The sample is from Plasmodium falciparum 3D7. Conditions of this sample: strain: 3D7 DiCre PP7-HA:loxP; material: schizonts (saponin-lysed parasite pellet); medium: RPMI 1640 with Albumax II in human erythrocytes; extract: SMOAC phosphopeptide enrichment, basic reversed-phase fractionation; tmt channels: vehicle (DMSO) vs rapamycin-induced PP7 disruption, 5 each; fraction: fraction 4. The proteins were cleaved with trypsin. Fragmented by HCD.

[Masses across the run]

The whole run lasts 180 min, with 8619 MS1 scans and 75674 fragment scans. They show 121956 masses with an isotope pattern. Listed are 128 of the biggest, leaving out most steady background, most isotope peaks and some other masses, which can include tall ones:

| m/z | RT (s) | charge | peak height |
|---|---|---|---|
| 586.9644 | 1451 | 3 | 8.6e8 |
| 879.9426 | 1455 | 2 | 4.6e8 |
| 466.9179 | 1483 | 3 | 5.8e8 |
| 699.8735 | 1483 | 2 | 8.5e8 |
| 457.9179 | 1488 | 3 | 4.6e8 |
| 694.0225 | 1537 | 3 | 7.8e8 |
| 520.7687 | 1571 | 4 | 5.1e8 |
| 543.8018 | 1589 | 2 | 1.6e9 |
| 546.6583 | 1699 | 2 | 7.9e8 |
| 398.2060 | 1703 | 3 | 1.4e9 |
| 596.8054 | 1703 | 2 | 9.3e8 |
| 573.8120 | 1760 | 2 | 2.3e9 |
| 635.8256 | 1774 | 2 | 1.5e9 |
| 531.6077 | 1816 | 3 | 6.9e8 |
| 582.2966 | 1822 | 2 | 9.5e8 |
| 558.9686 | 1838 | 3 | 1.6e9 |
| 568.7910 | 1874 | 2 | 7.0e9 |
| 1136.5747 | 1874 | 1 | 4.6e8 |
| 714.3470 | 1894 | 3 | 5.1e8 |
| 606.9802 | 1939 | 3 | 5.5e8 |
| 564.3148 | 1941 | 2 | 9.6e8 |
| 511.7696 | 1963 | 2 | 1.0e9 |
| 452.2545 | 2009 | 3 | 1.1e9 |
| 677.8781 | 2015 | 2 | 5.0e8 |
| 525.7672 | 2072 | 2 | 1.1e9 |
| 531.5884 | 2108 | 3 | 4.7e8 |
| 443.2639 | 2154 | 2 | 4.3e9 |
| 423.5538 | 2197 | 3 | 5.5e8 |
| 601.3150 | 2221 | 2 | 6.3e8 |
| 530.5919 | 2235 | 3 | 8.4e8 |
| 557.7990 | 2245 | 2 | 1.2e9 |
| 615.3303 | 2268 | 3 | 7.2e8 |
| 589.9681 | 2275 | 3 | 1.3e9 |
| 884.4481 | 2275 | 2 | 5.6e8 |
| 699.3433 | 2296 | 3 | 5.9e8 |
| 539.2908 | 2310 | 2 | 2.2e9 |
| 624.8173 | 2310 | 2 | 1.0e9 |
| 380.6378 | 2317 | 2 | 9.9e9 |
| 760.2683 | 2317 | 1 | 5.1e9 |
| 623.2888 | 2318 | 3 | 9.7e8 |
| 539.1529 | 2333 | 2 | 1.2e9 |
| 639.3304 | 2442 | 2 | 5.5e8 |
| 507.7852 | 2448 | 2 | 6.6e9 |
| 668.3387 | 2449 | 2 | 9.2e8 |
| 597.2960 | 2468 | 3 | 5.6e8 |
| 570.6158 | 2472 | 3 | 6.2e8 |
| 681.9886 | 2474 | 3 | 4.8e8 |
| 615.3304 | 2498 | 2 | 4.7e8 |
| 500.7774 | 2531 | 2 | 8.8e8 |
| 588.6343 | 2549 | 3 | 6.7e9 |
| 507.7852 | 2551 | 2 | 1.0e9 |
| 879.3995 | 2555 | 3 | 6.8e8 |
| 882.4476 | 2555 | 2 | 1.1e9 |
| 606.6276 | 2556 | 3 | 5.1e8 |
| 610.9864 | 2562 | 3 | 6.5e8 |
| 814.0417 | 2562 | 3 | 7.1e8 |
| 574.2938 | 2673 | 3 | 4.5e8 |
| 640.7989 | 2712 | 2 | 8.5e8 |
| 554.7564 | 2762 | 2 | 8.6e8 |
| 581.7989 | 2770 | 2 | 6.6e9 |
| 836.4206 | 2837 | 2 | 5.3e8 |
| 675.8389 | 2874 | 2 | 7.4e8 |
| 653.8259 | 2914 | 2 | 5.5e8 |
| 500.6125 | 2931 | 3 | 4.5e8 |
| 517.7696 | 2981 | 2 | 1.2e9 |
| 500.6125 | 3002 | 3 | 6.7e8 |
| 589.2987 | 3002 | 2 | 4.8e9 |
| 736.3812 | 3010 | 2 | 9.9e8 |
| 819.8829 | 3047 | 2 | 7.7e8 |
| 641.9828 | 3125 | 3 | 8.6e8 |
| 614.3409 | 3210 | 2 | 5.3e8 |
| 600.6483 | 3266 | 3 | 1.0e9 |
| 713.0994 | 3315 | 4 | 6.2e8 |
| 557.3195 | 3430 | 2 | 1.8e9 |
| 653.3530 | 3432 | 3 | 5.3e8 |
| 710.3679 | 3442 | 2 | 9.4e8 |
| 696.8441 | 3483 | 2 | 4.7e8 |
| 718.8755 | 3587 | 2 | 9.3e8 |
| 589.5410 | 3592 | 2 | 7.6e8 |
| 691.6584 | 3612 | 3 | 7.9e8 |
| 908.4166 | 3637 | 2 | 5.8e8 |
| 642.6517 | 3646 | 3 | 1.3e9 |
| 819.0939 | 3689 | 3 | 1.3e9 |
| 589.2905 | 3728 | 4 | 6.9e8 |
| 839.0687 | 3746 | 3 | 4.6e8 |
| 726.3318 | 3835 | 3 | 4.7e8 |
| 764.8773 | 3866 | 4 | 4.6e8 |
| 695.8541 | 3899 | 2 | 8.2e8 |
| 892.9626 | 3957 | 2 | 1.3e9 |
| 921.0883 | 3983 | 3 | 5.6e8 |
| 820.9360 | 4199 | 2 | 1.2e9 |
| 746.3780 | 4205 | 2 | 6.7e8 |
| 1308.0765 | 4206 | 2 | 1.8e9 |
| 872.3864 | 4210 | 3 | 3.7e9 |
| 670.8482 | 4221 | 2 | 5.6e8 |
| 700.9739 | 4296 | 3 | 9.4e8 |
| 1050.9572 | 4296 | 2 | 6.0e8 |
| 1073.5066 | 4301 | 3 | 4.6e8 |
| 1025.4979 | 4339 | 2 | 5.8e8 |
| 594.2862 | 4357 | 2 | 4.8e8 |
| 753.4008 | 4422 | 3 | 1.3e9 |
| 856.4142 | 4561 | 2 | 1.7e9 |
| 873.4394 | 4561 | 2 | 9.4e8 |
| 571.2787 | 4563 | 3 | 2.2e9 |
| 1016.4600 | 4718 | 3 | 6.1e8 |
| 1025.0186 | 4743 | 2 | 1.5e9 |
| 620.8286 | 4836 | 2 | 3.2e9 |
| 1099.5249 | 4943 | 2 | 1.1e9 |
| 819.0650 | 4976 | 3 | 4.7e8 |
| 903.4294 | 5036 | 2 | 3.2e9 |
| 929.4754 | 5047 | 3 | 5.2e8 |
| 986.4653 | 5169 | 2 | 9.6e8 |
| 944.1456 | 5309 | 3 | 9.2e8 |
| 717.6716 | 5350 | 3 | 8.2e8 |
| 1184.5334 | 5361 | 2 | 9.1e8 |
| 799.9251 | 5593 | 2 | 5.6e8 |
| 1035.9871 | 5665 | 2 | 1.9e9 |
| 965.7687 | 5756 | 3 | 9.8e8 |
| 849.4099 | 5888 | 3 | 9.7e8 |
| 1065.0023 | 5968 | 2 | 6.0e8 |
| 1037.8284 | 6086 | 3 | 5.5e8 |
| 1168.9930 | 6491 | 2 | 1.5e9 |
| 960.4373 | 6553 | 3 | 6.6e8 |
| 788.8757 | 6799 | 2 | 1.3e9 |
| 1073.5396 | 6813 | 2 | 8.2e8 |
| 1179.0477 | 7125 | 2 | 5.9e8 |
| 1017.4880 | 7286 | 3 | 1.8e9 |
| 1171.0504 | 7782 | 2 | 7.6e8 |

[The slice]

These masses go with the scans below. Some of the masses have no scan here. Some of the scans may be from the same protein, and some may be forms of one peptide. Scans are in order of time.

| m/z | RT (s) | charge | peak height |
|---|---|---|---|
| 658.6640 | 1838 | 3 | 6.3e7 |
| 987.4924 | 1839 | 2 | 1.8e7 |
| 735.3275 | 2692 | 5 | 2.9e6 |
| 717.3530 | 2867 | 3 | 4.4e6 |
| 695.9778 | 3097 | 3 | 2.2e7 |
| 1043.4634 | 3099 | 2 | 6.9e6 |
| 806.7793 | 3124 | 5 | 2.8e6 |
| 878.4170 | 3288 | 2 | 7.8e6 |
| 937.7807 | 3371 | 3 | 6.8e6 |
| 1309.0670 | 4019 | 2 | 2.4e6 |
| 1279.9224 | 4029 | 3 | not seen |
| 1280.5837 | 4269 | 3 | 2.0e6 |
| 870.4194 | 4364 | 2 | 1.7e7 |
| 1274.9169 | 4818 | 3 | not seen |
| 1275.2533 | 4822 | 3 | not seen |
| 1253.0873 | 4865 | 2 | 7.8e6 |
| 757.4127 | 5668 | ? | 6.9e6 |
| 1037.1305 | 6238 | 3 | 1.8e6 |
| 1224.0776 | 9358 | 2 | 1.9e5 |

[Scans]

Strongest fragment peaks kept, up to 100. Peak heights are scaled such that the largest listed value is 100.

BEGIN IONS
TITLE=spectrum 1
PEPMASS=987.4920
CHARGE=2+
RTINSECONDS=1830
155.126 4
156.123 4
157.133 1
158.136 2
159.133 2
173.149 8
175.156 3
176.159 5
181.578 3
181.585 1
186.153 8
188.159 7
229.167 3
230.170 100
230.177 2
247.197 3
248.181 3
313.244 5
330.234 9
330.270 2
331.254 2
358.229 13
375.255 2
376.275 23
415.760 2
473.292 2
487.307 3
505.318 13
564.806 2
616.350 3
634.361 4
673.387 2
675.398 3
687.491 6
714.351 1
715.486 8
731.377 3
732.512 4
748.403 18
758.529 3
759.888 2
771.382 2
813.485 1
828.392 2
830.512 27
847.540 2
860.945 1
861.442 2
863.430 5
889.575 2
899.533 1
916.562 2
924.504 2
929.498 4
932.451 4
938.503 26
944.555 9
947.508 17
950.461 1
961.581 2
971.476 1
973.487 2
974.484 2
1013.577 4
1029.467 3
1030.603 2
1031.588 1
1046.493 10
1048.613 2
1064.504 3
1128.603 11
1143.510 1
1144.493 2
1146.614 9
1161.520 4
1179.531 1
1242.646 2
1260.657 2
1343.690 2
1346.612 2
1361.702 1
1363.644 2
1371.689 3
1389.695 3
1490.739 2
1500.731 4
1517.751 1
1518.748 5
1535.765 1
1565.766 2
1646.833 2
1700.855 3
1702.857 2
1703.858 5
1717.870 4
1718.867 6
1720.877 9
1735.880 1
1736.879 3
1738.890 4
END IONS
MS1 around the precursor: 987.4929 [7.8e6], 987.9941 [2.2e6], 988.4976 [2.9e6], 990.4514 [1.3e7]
Ranked matches:
- [+229.1629]-QK[+229.1629]DNS[+79.9663]DNEEK[+229.1629] (high, 99%)
Source protein: peptidylprolyl isomerase (PF3D7_1212400, Q8I5S8)
What each peak is:
230.17: intact tag
330.23: a1+
358.23: b1+
376.28: y1+
473.29: int. K[+229.1629]D
487.31: y2-H2O+
505.32: y2+
564.81: b6-H3PO4++
616.35: y3-H2O+
634.36: y3+
687.49: a2+
715.49: b2+
731.38: y4-NH3+
748.40: y4+
759.89: y9-H3PO4++
813.49: b3-NH3+
830.51: b3+
863.43: y5+
916.56: a4+
932.45: y6-H3PO4+
938.50: prec-H3PO4++
944.56: b4+
1013.58: b5-H3PO4+
1046.49: y7-H3PO4+
1128.60: b6-H3PO4+
1161.52: y8-H3PO4+
1242.65: b7-H3PO4+
1371.69: b8-H3PO4+
1500.73: b9-H3PO4+

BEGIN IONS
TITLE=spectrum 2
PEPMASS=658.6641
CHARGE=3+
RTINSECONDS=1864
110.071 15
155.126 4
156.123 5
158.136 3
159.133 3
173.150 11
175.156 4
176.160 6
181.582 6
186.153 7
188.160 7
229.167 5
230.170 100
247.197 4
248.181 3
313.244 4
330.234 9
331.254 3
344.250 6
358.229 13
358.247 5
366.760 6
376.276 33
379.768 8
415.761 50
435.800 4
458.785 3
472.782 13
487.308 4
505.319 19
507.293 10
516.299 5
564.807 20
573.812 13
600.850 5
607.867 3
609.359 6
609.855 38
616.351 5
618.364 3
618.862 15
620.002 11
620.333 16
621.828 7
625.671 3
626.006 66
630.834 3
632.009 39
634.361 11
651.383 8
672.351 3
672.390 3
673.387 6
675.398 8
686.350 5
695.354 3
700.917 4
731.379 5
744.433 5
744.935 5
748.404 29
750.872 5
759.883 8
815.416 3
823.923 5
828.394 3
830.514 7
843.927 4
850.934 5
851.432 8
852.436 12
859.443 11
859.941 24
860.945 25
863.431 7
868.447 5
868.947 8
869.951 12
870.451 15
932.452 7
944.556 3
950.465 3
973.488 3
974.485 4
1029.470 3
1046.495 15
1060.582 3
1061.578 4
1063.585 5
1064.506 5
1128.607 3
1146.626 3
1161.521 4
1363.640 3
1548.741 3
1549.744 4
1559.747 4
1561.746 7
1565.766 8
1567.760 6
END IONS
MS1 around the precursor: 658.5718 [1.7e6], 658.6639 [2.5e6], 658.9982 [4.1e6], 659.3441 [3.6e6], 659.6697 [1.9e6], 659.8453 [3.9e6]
Same neutral mass as scan 1, in a different charge state. Recurring here: that scan's b1+, b3+, b4+, y1+, y2+, y3+, y4+ and y5+.
Ranked matches:
- [+229.1629]-QK[+229.1629]DNS[+79.9663]DNEEK[+229.1629] (high, 99%)
Source protein: peptidylprolyl isomerase (PF3D7_1212400, Q8I5S8)
What each peak is:
230.17: intact tag
330.23: a1+
358.23: b1+
358.25: b2++
376.28: y1+
415.76: b3++
472.78: b4++
487.31: y2-H2O+
505.32: y2+
507.29: b5-H3PO4++
564.81: b6-H3PO4++
616.35: y3-H2O+
621.83: b7-H3PO4++
626.01: prec-H3PO4+++
634.36: y3+
686.35: b8-H3PO4++
731.38: y4-NH3+
748.40: y4+
750.87: b9-H3PO4++
830.51: b3+
863.43: y5+
932.45: y6-H3PO4+
944.56: b4+
1046.50: y7-H3PO4+
1128.61: b6-H3PO4+
1161.52: y8-H3PO4+

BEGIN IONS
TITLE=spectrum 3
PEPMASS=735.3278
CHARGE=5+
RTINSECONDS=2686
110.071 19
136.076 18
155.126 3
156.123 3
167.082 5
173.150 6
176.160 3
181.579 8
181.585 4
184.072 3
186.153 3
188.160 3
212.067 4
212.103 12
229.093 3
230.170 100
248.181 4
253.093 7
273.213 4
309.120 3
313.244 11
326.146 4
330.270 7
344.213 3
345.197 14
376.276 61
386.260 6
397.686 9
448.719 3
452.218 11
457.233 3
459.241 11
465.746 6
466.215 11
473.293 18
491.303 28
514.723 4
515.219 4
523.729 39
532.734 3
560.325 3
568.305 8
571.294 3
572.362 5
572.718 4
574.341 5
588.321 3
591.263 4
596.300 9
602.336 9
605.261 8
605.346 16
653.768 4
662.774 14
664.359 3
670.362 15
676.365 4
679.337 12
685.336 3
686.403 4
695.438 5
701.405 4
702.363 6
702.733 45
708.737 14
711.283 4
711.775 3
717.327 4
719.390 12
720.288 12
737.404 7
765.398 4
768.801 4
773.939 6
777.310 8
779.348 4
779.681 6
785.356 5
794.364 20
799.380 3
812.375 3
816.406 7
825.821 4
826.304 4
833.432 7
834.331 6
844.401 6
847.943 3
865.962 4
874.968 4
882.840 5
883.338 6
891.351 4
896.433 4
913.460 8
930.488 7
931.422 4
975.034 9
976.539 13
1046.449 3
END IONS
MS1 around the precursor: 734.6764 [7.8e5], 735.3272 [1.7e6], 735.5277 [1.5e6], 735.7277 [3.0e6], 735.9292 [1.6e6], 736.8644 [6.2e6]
Ranked matches:
- [+229.1629]-DNHT[+79.9663]DHDYDDNNNVK[+229.1629]DEYPNNNDK[+229.1629] (high, 99%)
Source protein: glutamate synthase (NADH) (PF3D7_1435300, Q8ILB1)
What each peak is:
110.07: immonium H
136.08: immonium Y
212.10: int. PN
229.09: int. NN
230.17: intact tag
253.09: int. DH
326.15: int. PNN
345.20: b1+
376.28: y1+
397.69: b5-H3PO4++
457.23: y6-NH3++
459.24: b2+
465.75: y6++
466.22: b6-H3PO4++
473.29: y2-H2O+
491.30: y2+
523.73: b7-H3PO4++
568.31: a3+
572.36: int. VK[+229.1629]D
572.72: b7++
588.32: y3-NH3+
596.30: b3+
602.34: int. K[+229.1629]DE
605.26: b8-H3PO4++
605.35: y3+
662.77: b9-H3PO4++
679.34: b4-H3PO4+
686.40: int. NVK[+229.1629]D
701.41: int. VK[+229.1629]DE
702.36: y4-NH3+
719.39: y4+
720.29: b10-H3PO4++
765.40: int. K[+229.1629]DEY
777.31: b4+
794.36: b5-H3PO4+
816.41: y5-NH3+
826.30: b11++
833.43: y5+
834.33: b12-H3PO4++
847.94: y10++
891.35: b13-H3PO4++
913.46: y6-NH3+
930.49: y6+
931.42: b6-H3PO4+
1046.45: b7-H3PO4+

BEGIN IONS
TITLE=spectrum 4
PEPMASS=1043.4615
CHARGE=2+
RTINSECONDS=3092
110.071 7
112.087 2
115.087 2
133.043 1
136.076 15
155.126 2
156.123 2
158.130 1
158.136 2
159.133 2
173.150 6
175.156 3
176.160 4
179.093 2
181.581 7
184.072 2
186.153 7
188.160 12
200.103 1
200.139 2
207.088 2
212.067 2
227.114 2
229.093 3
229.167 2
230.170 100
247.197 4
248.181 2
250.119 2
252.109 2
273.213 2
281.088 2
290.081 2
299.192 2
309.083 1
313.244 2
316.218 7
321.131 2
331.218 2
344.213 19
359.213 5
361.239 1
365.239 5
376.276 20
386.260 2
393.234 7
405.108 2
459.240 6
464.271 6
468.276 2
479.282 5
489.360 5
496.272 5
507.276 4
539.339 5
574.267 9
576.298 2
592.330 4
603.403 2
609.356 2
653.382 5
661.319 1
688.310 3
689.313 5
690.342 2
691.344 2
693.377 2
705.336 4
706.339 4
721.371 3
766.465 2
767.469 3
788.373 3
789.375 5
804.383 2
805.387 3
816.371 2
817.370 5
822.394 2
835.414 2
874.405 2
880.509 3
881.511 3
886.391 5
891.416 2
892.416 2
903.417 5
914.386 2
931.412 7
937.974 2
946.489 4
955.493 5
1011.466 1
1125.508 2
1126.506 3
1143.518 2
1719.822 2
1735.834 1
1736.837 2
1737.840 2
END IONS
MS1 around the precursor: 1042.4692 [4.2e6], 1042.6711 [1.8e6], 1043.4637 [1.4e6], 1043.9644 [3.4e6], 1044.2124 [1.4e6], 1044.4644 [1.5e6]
Ranked matches:
- [+229.1629]-NYS[+79.9663]NNS[+79.9663]HNINYK[+229.1629] (high, 99%)
Source protein: CCAAT-box DNA binding protein subunit B (PF3D7_0829000, Q8IBC1)
What each peak is:
110.07: immonium H
136.08: immonium Y
230.17: intact tag
316.22: a1+
344.21: b1+
376.28: y1+
479.28: a2+
507.28: b2+
539.34: y2+
576.30: b3-H3PO4+
653.38: y3+
690.34: b4-H3PO4+
766.47: y4+
804.38: b5-H3PO4+
880.51: y5+

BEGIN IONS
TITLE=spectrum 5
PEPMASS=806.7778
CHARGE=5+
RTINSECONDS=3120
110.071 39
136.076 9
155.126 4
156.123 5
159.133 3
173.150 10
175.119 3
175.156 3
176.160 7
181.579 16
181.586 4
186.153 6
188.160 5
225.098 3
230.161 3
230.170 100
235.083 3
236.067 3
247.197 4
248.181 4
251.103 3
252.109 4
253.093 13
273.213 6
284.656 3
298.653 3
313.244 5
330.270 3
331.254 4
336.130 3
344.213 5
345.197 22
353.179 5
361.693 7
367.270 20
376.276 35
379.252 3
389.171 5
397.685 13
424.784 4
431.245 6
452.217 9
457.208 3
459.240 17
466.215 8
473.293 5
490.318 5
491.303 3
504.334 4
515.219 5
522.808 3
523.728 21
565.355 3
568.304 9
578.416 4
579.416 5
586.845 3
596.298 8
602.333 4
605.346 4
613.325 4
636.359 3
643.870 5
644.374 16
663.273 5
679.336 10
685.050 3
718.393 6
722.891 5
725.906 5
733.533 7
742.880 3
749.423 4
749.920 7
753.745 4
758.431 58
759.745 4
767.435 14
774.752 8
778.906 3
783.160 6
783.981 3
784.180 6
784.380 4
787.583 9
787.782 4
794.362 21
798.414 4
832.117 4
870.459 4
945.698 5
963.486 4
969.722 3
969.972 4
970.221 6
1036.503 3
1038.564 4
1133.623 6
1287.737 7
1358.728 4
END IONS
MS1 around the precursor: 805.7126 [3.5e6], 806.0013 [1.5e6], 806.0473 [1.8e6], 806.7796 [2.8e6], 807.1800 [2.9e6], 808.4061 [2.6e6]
Compared with scan 3, the neutral mass is about 357.25 Da heavier. The peaks in common include scan 3's b1+, b2+, b3+ and y1+. Moved by the same mass, divided by the ion's charge: that scan's y6+ to 1287.74 (y7+ here), y6++ to 644.37 (y7++ here).
Ranked matches:
- [+229.1629]-DNHT[+79.9663]DHDYDDNNNVK[+229.1629]DEYPNNNDK[+229.1629]K[+229.1629] (high, 99%)
Source protein: glutamate synthase (NADH) (PF3D7_1435300, Q8ILB1)
What each peak is:
110.07: immonium H
136.08: immonium Y
230.17: intact tag
298.65: b3++
345.20: b1+
367.27: y2++
376.28: y1+
397.69: b5-H3PO4++
424.78: y3++
431.25: a2+
459.24: b2+
466.22: b6-H3PO4++
473.29: y4-NH3++
523.73: b7-H3PO4++
568.30: a3+
586.85: y6-H2O++
596.30: b3+
602.33: int. K[+229.1629]DE
644.37: y7++
679.34: b4-H3PO4+
725.91: y8++
733.53: y2+
794.36: b5-H3PO4+
1287.74: y7+

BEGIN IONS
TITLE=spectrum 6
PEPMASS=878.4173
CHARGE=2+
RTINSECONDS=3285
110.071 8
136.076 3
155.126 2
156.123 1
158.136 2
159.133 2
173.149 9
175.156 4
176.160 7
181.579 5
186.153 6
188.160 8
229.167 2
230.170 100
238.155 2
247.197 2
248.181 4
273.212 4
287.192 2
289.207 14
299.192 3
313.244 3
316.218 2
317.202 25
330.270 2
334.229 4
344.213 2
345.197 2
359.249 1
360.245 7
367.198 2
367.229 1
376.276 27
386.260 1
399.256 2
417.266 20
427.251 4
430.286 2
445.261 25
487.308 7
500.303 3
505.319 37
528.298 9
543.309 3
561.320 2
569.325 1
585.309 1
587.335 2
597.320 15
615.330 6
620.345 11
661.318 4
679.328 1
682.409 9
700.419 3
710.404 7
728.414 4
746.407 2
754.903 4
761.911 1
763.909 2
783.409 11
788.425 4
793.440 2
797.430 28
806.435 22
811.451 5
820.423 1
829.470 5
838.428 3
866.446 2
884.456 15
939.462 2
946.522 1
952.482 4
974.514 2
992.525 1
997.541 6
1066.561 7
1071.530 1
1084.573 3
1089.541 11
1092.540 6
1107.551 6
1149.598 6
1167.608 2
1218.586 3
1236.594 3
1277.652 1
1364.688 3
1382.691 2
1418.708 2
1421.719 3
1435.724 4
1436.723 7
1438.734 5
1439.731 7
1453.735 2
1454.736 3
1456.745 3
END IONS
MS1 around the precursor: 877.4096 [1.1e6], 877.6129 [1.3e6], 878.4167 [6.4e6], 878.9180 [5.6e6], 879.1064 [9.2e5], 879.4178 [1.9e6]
Ranked matches:
- [+229.1629]-SQM[+15.9949]S[+79.9663]ITYDEK[+229.1629] (high, 98%)
Source protein: CCAAT-box DNA binding protein subunit B (PF3D7_0829000, Q8IBC1)
What each peak is:
136.08: immonium Y
230.17: intact tag
289.21: a1+
317.20: b1+
359.25: y1-NH3+
376.28: y1+
417.27: a2+
427.25: b2-H2O+
445.26: b2+
487.31: y2-H2O+
505.32: y2+
528.30: b3-CH4SO+
620.35: y3+
661.32: b4-H3PO4+
783.41: y4+
866.45: y5-H2O+
884.46: y5+
997.54: y6+
1066.56: y7-H3PO4+

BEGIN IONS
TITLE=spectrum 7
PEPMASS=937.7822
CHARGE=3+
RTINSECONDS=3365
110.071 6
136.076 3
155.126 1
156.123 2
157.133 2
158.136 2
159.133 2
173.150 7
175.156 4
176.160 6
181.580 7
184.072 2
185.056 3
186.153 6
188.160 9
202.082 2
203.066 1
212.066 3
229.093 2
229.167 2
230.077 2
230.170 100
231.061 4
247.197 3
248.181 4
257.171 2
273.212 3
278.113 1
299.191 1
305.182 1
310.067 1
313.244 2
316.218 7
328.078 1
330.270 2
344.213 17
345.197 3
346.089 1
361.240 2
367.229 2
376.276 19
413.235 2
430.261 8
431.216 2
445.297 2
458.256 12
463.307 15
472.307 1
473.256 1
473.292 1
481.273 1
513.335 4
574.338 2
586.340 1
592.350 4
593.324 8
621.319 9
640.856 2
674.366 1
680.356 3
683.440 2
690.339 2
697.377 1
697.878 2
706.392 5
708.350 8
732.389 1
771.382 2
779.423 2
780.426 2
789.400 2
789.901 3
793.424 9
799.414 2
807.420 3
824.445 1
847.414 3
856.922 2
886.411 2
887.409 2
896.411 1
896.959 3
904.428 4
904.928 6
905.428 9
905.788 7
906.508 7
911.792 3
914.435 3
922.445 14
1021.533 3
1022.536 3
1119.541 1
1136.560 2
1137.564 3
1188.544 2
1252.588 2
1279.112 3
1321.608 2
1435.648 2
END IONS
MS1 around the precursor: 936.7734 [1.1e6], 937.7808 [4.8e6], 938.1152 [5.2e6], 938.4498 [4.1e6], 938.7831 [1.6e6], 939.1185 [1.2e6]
Ranked matches:
- [+229.1629]-NNYSVDK[+229.1629]NS[+79.9663]DDDISNESK[+229.1629] (high, 99%)
Source protein: Rad4 beta-hairpin domain-containing protein (PF3D7_1432600, Q8ILD6)
What each peak is:
136.08: immonium Y
230.17: intact tag
316.22: a1+
344.21: b1+
346.09: int. DDD
376.28: y1+
430.26: a2+
445.30: y2-H2O+
458.26: b2+
463.31: y2+
574.34: y3-H2O+
592.35: y3+
593.32: a3+
621.32: b3+
680.36: a4+
690.34: b4-H2O+
697.38: b8++
697.88: b8++ iso1
706.39: y4+
708.35: b4+
779.42: a5+
793.42: y5+
807.42: b5+
904.43: b6-H2O+
906.51: y6+
922.45: b6+
1021.53: y7+
1022.54: y7+ iso1
1119.54: y8-NH3+
1136.56: y8+

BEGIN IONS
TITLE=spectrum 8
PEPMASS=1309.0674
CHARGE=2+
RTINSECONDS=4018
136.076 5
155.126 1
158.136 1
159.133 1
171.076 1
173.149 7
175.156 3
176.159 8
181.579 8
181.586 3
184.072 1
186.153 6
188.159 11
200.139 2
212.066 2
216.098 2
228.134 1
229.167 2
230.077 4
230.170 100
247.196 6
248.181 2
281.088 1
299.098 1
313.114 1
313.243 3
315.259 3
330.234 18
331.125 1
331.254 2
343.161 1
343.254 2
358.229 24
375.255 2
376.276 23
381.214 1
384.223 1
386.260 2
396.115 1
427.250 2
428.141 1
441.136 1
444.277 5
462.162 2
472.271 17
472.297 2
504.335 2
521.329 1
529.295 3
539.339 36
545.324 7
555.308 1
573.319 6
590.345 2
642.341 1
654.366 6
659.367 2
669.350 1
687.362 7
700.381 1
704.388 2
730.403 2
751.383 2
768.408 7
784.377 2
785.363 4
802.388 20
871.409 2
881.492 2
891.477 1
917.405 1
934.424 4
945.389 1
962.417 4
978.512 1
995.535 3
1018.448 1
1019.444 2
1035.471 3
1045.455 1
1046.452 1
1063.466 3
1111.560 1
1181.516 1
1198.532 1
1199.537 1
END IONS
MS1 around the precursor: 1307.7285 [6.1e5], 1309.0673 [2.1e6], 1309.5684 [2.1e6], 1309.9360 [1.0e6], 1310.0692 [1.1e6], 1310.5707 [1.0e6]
Ranked matches:
- [+229.1629]-QNTNDC[+57.0215]TYS[+79.9663]NDNINDYK[+229.1629] (low, 50%)
- [+229.1629]-QNTNDC[+57.0215]TY[+79.9663]SNDNINDYK[+229.1629] (low, 45%)
Source protein: Translational activator GCN1, putative (PF3D7_1305300, C0H5A0)
What each peak is, assuming the first:
136.08: immonium Y
200.14: int. NI-CO
216.10: int. NT
228.13: int. NI
230.08: int. ND
230.17: intact tag
313.11: int. TND-H2O
330.23: a1+
331.13: int. TND
343.16: int. DNI
358.23: b1+
376.28: y1+
444.28: a2+
472.27: b2+
521.33: y2-H2O+
539.34: y2+
545.32: a3+
555.31: b3-H2O+
573.32: b3+
654.37: y3+
659.37: a4+
669.35: b4-H2O+
687.36: b4+
751.38: y4-NH3+
768.41: y4+
784.38: b5-H2O+
785.36: b5-NH3+
802.39: b5+
881.49: y5+
934.42: a6+
945.39: b6-NH3+
962.42: b6+
978.51: y6-NH3+
995.54: y6+
1035.47: a7+
1045.46: b7-H2O+
1046.45: b7-H2O+ iso1
1063.47: b7+

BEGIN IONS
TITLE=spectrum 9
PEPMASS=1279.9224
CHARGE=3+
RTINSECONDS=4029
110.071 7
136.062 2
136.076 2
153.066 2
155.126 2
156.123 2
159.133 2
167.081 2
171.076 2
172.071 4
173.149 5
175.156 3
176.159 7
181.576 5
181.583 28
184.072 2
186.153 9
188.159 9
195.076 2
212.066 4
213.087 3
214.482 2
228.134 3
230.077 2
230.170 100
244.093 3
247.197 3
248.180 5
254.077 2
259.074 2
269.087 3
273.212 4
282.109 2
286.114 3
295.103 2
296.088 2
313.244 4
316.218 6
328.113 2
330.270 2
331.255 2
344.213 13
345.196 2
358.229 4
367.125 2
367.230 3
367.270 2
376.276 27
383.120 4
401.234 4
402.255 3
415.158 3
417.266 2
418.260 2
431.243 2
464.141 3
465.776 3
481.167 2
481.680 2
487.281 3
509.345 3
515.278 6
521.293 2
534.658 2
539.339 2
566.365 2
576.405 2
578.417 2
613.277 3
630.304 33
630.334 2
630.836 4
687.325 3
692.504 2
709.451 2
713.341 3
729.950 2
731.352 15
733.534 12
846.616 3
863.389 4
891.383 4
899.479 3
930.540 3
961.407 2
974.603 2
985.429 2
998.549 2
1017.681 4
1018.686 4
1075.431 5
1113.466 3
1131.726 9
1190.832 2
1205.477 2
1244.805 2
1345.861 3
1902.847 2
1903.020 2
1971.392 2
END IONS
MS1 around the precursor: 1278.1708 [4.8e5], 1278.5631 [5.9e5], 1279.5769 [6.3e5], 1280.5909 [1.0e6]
Ranked matches:
- [+229.1629]-NGNDTC[+57.0215]S[+79.9663]DEM[+15.9949]NGDETINGNETINGNIK[+229.1629]K[+229.1629] (fairly high, 85%)
- [+229.1629]-NGNDTC[+57.0215]SDEM[+15.9949]NGDET[+79.9663]INGNETINGNIK[+229.1629]K[+229.1629] (very low, 15%)
Source protein: Translational activator GCN1, putative (PF3D7_1305300, C0H5A0)
What each peak is, assuming the first:
230.17: intact tag
286.11: int. NGN
316.22: a1+
344.21: b1+
367.27: y2++
376.28: y1+
401.23: b2+
415.16: int. NGNE
487.28: a3+
509.35: y5++
515.28: b3+
566.37: y6++
613.28: b4-NH3+
630.30: b4+
713.34: b5-H2O+
731.35: b5+
733.53: y2+
846.62: y3+
863.39: a6+
891.38: b6+
1017.68: y5+
1018.69: y5+ iso1
1075.43: b8-H3PO4+
1131.73: y6+
1244.81: y7+
1345.86: y8+

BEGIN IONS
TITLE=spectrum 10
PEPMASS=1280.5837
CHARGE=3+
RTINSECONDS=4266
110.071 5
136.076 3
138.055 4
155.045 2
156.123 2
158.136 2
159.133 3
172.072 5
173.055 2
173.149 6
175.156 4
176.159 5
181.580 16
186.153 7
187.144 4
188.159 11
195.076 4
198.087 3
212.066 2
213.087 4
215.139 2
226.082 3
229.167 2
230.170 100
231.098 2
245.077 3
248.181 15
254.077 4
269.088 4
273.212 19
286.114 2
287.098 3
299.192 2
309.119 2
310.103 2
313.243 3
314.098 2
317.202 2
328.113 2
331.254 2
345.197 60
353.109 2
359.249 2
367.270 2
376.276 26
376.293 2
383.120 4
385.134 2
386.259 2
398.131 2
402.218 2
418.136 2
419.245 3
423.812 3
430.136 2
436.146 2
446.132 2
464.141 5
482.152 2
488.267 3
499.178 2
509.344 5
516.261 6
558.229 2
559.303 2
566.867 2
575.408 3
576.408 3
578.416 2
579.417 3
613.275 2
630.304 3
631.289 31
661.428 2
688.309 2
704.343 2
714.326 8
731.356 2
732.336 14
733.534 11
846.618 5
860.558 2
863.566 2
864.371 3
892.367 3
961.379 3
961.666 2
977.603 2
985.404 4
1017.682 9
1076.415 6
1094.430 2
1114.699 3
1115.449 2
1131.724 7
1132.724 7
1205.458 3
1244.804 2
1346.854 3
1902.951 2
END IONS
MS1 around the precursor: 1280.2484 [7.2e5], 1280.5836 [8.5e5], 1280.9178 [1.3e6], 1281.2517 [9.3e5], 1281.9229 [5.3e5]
Ranked matches:
- [+229.1629]-N[+0.9840]GNDTC[+57.0215]S[+79.9663]DEM[+15.9949]NGDETINGNETINGNIK[+229.1629]K[+229.1629] isolated at M+1 (fairly high, 90%)
Source protein: Translational activator GCN1, putative (PF3D7_1305300, C0H5A0)
What each peak is:
230.17: intact tag
286.11: int. NGN
287.10: int. GND
317.20: a1+
345.20: b1+
359.25: y1-NH3+
367.27: y2++
376.28: y1+
402.22: b2+
423.81: y3++
488.27: a3+
509.34: y5++
516.26: b3+
613.28: b4-H2O+
631.29: b4+
704.34: a5+
714.33: b5-H2O+
732.34: b5+
733.53: y2+
846.62: y3+
864.37: a6+
892.37: b6+
1017.68: y5+
1076.42: b8-H3PO4+
1114.70: y6-NH3+
1131.72: y6+
1132.72: y6+ iso1
1205.46: b9-H3PO4+
1244.80: y7+

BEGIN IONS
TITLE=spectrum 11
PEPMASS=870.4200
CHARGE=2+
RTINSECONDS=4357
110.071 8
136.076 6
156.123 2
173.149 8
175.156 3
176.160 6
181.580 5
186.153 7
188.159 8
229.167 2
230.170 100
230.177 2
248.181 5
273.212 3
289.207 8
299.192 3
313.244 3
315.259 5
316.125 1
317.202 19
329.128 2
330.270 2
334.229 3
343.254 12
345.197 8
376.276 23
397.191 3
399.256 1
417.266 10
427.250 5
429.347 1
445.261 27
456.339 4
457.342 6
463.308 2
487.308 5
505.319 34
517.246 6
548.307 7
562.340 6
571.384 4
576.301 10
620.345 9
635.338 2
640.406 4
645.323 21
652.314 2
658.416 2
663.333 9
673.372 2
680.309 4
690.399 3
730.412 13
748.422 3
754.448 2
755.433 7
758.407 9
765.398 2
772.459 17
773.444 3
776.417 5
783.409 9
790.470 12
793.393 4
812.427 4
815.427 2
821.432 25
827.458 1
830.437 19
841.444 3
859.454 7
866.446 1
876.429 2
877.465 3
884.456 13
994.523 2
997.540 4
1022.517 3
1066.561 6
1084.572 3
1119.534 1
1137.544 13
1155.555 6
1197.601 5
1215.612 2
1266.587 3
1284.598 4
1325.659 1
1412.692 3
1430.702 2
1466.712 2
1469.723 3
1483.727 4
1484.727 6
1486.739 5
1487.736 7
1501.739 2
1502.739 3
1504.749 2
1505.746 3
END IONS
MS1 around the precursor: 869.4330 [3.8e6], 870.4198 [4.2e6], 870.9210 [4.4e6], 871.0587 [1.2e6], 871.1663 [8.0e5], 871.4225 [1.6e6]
Relative to scan 6, the neutral mass is about 15.99 Da lighter. The peaks in common include scan 6's b1+, b2+, y1+, y2+, y3+, y4+, y5+ and y6+.
Ranked matches:
- [+229.1629]-SQMS[+79.9663]ITYDEK[+229.1629] (medium, 75%)
- [+229.1629]-SQMSIT[+79.9663]YDEK[+229.1629] (very low, 20%)
Source protein: CCAAT-box DNA binding protein subunit B (PF3D7_0829000, Q8IBC1)
What each peak is, assuming the first:
136.08: immonium Y
230.17: intact tag
289.21: a1+
317.20: b1+
376.28: y1+
417.27: a2+
427.25: b2-H2O+
445.26: b2+
487.31: y2-H2O+
505.32: y2+
548.31: a3+
576.30: b3+
620.35: y3+
645.32: b4-H3PO4+
663.33: y9-H3PO4++
758.41: b5-H3PO4+
765.40: y4-H2O+
783.41: y4+
821.43: prec-H3PO4++
859.45: b6-H3PO4+
866.45: y5-H2O+
884.46: y5+
997.54: y6+
1022.52: b7-H3PO4+
1066.56: y7-H3PO4+
1137.54: b8-H3PO4+
1197.60: y8-H3PO4+
1266.59: b9-H3PO4+
1325.66: y9-H3PO4+

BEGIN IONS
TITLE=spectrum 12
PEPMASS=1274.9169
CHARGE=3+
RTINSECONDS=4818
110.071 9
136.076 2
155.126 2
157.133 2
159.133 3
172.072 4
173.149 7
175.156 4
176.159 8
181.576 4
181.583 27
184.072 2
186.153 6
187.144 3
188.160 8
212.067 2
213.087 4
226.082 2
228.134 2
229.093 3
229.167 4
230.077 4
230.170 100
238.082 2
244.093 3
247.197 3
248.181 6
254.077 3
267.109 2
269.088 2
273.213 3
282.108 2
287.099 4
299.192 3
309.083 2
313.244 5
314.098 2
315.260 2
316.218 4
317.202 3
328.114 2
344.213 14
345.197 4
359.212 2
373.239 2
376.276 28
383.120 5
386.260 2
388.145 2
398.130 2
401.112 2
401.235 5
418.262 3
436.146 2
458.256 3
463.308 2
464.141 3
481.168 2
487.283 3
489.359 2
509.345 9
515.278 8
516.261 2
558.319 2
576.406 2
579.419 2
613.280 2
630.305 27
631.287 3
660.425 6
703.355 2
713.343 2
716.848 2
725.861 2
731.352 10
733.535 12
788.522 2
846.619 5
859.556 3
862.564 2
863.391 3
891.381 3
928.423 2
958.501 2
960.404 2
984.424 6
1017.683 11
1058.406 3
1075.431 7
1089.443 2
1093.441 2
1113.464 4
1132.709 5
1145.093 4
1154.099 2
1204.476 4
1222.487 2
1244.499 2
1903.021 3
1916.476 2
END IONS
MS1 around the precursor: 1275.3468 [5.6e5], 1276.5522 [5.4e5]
Against scan 9, this peptide measures about 15.02 Da lighter. Recurring here: scan 9's b4+, b5+, b6+, y1+, y2+, y3+, y5+ and y5++.
Ranked matches:
- [+229.1629]-NGNDTC[+57.0215]SDEMNGDET[+79.9663]INGNETIN[+0.9840]GNIK[+229.1629]K[+229.1629] (fairly high, 90%)
Source protein: Translational activator GCN1, putative (PF3D7_1305300, C0H5A0)
What each peak is:
230.17: intact tag
287.10: int. GND
316.22: a1+
344.21: b1+
373.24: a2+
376.28: y1+
388.15: int. GNDT
401.24: b2+
464.14: int. DTC[+57.0215]S
487.28: a3+
509.35: y5++
515.28: b3+
613.28: b4-NH3+
630.31: b4+
703.36: a5+
713.34: b5-H2O+
731.35: b5+
733.54: y2+
846.62: y3+
863.39: a6+
891.38: b6+
960.40: b7-H2O+
1017.68: y5+
1075.43: b8-H2O+
1093.44: b8+
1132.71: y6+
1204.48: b9-H2O+
1222.49: b9+

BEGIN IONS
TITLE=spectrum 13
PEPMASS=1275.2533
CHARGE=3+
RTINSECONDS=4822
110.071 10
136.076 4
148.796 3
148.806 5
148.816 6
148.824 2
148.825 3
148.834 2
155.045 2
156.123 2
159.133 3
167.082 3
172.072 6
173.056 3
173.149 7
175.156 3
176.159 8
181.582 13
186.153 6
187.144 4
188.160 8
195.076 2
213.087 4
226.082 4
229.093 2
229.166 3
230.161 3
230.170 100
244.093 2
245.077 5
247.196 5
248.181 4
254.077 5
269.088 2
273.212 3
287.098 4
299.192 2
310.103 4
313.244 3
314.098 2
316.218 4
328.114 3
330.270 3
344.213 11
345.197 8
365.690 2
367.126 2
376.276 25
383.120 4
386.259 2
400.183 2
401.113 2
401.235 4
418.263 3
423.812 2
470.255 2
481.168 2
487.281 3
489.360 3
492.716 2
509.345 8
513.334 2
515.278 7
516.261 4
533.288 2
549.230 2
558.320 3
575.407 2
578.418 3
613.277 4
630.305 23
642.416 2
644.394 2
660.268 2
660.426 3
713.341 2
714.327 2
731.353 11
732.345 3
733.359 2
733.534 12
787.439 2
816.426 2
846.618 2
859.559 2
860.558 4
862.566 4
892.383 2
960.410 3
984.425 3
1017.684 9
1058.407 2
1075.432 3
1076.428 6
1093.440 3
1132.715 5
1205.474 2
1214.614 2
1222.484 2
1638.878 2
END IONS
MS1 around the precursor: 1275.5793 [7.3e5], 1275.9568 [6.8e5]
Ranked matches:
- [+229.1629]-NGNDTC[+57.0215]SDEMNGDET[+79.9663]INGNETIN[+0.9840]GNIK[+229.1629]K[+229.1629] isolated at M+1 (fairly high, 85%)
Source protein: Translational activator GCN1, putative (PF3D7_1305300, C0H5A0)
What each peak is:
230.17: intact tag
287.10: int. GND
316.22: a1+
344.21: b1+
376.28: y1+
400.18: int. IN[+0.9840]GN
401.24: b2+
423.81: y3++
487.28: a3+
509.35: y5++
515.28: b3+
613.28: b4-NH3+
630.31: b4+
642.42: int. GNIK[+229.1629]
713.34: b5-H2O+
714.33: b5-NH3+
731.35: b5+
733.53: y2+
846.62: y3+
960.41: b7-H2O+
1017.68: y5+
1075.43: b8-H2O+
1076.43: b8-H2O+ iso1
1093.44: b8+
1132.72: y6+
1222.48: b9+

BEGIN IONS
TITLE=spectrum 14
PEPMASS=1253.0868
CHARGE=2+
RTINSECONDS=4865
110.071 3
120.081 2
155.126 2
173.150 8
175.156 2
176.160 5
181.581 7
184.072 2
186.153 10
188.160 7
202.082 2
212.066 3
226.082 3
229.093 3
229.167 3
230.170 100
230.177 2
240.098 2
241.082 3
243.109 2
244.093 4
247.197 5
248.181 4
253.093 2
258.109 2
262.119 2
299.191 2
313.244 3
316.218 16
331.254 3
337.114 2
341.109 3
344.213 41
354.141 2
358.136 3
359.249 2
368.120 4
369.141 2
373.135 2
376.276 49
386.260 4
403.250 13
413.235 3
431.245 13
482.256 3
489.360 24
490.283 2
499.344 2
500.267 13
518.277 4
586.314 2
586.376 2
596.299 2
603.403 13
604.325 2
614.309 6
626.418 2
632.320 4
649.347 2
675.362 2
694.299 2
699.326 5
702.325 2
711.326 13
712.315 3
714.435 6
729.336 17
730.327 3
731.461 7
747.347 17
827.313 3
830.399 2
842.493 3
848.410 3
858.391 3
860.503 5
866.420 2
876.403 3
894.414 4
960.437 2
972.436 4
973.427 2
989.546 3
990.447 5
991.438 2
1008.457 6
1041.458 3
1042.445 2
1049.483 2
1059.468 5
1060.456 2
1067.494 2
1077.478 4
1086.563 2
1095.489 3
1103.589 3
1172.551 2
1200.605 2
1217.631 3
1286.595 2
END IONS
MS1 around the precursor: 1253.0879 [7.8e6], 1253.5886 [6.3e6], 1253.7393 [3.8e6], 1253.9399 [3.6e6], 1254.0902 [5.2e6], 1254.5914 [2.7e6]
Ranked matches:
- [+229.1629]-NSSNDFNS[+79.9663]LNNEEQNIK[+229.1629] (high, 99%)
Source protein: glutamate synthase (NADH) (PF3D7_1435300, Q8ILB1)
What each peak is:
120.08: immonium F
184.07: int. SN-H2O
202.08: int. SN
226.08: int. NE-H2O
229.09: int. NN
230.17: intact tag
240.10: int. EQ-H2O
243.11: int. QN
244.09: int. NE
258.11: int. EQ
262.12: int. FN
316.22: a1+
344.21: b1+
358.14: int. NNE
359.25: y1-NH3+
373.14: int. NEE
376.28: y1+
403.25: a2+
413.24: b2-H2O+
431.25: b2+
489.36: y2+
490.28: a3+
500.27: b3-H2O+
518.28: b3+
586.38: y3-NH3+
603.40: y3+
604.33: a4+
614.31: b4-H2O+
632.32: b4+
714.44: y4-NH3+
729.34: b5-H2O+
730.33: b5-NH3+
731.46: y4+
747.35: b5+
842.49: y5-H2O+
860.50: y5+
866.42: a6+
876.40: b6-H2O+
894.41: b6+
989.55: y6+
990.45: b7-H2O+
991.44: b7-NH3+
1008.46: b7+
1077.48: b8-H3PO4+
1086.56: y7-NH3+
1103.59: y7+
1200.61: y8-NH3+
1217.63: y8+

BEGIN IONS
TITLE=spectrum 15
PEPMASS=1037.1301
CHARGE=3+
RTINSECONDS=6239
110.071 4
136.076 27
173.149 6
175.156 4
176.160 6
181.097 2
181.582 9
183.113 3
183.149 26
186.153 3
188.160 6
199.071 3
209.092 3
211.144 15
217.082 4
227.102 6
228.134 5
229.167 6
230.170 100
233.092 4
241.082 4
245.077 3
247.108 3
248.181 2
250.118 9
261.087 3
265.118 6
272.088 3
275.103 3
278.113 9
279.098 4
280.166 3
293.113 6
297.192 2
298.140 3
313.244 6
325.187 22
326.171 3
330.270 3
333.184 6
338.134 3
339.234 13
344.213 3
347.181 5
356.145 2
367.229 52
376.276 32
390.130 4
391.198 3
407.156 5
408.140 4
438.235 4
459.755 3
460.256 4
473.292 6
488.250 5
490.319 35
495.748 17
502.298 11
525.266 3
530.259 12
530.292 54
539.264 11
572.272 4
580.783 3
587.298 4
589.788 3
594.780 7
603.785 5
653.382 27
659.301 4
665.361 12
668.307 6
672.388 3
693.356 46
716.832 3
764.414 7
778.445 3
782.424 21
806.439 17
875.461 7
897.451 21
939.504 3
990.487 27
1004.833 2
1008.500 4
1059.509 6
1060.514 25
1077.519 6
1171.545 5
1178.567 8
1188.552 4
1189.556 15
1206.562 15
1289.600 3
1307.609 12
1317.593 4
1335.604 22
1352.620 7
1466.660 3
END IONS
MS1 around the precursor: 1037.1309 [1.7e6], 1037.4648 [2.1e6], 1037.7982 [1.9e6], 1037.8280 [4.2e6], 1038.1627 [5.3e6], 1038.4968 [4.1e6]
Ranked matches:
- [+229.1629]-HYYLS[+79.9663]DSEEPLNYEYDEYNK[+229.1629] (fairly high, 95%)
Source protein: Rad4 beta-hairpin domain-containing protein (PF3D7_1432600, Q8ILD6)
What each peak is:
110.07: immonium H
136.08: immonium Y
183.15: int. PL-CO
199.07: int. SE-H2O
209.09: int. EP-H2O
211.14: int. PL
217.08: int. SE
227.10: int. EP
228.13: int. LN
230.17: intact tag
245.08: int. DE
250.12: int. NY-CO
265.12: int. YE-CO
275.10: int. YE-H2O
278.11: int. NY
279.10: int. YD
293.11: int. YE
325.19: int. PLN
338.13: int. EEP-H2O
339.23: a1+
347.18: b3++
356.15: int. EEP
367.23: b1+
376.28: y1+
390.13: int. EYD-H2O
391.20: int. LNY
407.16: int. NYE
408.14: int. EYD
438.24: b5-H3PO4++
473.29: y2-NH3+
488.25: int. PLNY
490.32: y2+
495.75: b6-H3PO4++
502.30: a2+
530.29: b2+
539.26: b7-H3PO4++
603.79: b8-H3PO4++
653.38: y3+
665.36: a3+
668.31: b9-H3PO4++
693.36: b3+
716.83: b10-H3PO4++
764.41: y4-H2O+
778.45: a4+
782.42: y4+
806.44: b4+
875.46: b5-H3PO4+
897.45: y5+
990.49: b6-H3PO4+
1060.51: y6+
1077.52: b7-H3PO4+
1171.55: y7-H2O+
1189.56: y7+
1206.56: b8-H3PO4+
1335.60: b9-H3PO4+
1352.62: y8+
1466.66: y9+

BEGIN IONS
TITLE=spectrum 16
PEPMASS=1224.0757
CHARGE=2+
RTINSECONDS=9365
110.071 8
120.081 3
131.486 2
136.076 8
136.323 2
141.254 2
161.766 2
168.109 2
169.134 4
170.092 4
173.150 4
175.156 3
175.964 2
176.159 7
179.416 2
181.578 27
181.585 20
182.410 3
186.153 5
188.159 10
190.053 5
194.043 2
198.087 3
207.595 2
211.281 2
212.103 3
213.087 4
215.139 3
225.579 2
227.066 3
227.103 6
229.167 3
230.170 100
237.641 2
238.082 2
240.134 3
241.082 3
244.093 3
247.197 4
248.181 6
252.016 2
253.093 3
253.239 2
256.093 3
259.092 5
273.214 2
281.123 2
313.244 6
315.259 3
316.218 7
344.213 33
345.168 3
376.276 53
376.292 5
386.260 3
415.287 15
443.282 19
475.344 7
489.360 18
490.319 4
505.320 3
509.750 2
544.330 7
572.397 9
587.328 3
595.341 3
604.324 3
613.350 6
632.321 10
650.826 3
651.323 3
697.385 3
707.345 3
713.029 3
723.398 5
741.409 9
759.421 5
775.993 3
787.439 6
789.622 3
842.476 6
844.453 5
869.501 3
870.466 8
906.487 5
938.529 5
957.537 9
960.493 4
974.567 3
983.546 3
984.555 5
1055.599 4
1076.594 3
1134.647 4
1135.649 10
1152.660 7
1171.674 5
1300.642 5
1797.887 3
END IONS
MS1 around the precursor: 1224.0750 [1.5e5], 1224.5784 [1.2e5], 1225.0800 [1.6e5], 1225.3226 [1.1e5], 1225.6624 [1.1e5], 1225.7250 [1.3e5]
Ranked matches:
- [+229.1629]-NVTSQFIPVS[+79.9663]S[+79.9663]NNT[+79.9663]LK[+229.1629] (medium, 75%)
Source protein: Protein transport protein Sec24A (PF3D7_1361100, C0H5J6), if the peptide is right
What each peak is:
120.08: immonium F
230.17: intact tag
316.22: a1+
344.21: b1+
376.28: y1+
415.29: a2+
443.28: b2+
489.36: y2+
544.33: b3+
572.40: y3-H3PO4+
613.35: b4-H2O+
741.41: b5-H2O+
759.42: b5+
906.49: b6+

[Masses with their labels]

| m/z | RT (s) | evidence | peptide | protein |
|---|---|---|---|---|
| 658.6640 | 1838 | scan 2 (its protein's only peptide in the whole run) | [+229.1629]-QK[+229.1629]DNS[+79.9663]DNEEK[+229.1629] | peptidylprolyl isomerase (Q8I5S8) (rests on one peptide) |
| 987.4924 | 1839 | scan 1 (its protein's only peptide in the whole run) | [+229.1629]-QK[+229.1629]DNS[+79.9663]DNEEK[+229.1629] | peptidylprolyl isomerase (Q8I5S8) (rests on one peptide) |
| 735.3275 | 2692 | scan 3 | [+229.1629]-DNHT[+79.9663]DHDYDDNNNVK[+229.1629]DEYPNNNDK[+229.1629] | glutamate synthase (NADH) (Q8ILB1) |
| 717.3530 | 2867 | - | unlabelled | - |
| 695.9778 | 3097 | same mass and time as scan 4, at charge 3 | [+229.1629]-NYS[+79.9663]NNS[+79.9663]HNINYK[+229.1629] | CCAAT-box DNA binding protein subunit B (Q8IBC1) |
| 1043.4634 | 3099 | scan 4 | [+229.1629]-NYS[+79.9663]NNS[+79.9663]HNINYK[+229.1629] | CCAAT-box DNA binding protein subunit B (Q8IBC1) |
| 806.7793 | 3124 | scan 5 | [+229.1629]-DNHT[+79.9663]DHDYDDNNNVK[+229.1629]DEYPNNNDK[+229.1629]K[+229.1629] | glutamate synthase (NADH) (Q8ILB1) |
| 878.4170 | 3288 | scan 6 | [+229.1629]-SQM[+15.9949]S[+79.9663]ITYDEK[+229.1629] | CCAAT-box DNA binding protein subunit B (Q8IBC1) |
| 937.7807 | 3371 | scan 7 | [+229.1629]-NNYSVDK[+229.1629]NS[+79.9663]DDDISNESK[+229.1629] | Rad4 beta-hairpin domain-containing protein (Q8ILD6) |
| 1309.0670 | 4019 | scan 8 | [+229.1629]-QNTNDC[+57.0215]TYS[+79.9663]NDNINDYK[+229.1629] (site uncertain) | Translational activator GCN1, putative (C0H5A0) |
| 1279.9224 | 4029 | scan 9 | [+229.1629]-NGNDTC[+57.0215]S[+79.9663]DEM[+15.9949]NGDETINGNETINGNIK[+229.1629]K[+229.1629] (site uncertain) | Translational activator GCN1, putative (C0H5A0) |
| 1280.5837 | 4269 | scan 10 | [+229.1629]-N[+0.9840]GNDTC[+57.0215]S[+79.9663]DEM[+15.9949]NGDETINGNETINGNIK[+229.1629]K[+229.1629] isolated at M+1 | Translational activator GCN1, putative (C0H5A0) |
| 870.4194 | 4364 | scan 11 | [+229.1629]-SQMS[+79.9663]ITYDEK[+229.1629] (site uncertain) | CCAAT-box DNA binding protein subunit B (Q8IBC1) |
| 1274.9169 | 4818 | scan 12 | [+229.1629]-NGNDTC[+57.0215]SDEMNGDET[+79.9663]INGNETIN[+0.9840]GNIK[+229.1629]K[+229.1629] | Translational activator GCN1, putative (C0H5A0) |
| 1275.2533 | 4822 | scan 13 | [+229.1629]-NGNDTC[+57.0215]SDEMNGDET[+79.9663]INGNETIN[+0.9840]GNIK[+229.1629]K[+229.1629] isolated at M+1 | Translational activator GCN1, putative (C0H5A0) |
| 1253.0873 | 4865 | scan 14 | [+229.1629]-NSSNDFNS[+79.9663]LNNEEQNIK[+229.1629] | glutamate synthase (NADH) (Q8ILB1) |
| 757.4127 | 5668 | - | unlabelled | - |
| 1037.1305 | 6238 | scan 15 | [+229.1629]-HYYLS[+79.9663]DSEEPLNYEYDEYNK[+229.1629] | Rad4 beta-hairpin domain-containing protein (Q8ILD6) |
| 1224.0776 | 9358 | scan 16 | [+229.1629]-NVTSQFIPVS[+79.9663]S[+79.9663]NNT[+79.9663]LK[+229.1629] (uncertain) | Protein transport protein Sec24A (C0H5J6), if the peptide is right |

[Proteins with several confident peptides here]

- Scans 3, 5 and 14: 3 peptides of glutamate synthase (NADH) (PF3D7_1435300, Q8ILB1). These scans cover residues 1721-1745 and 2163-2179 of its 3106 residues.
- Scans 4, 6 and 11: 2 peptides of CCAAT-box DNA binding protein subunit B (PF3D7_0829000, Q8IBC1). These scans cover residues 1096-1107 and 1733-1742 of its 1907 residues.
- Scans 7 and 15: 2 peptides of Rad4 beta-hairpin domain-containing protein (PF3D7_1432600, Q8ILD6). These scans cover residues 150-167 and 959-978 of its 1195 residues.
- Scans 8, 9, 10, 12 and 13: 2 peptides of Translational activator GCN1, putative (PF3D7_1305300, C0H5A0). These scans cover residues 1646-1673 and 2807-2823 of its 3525 residues.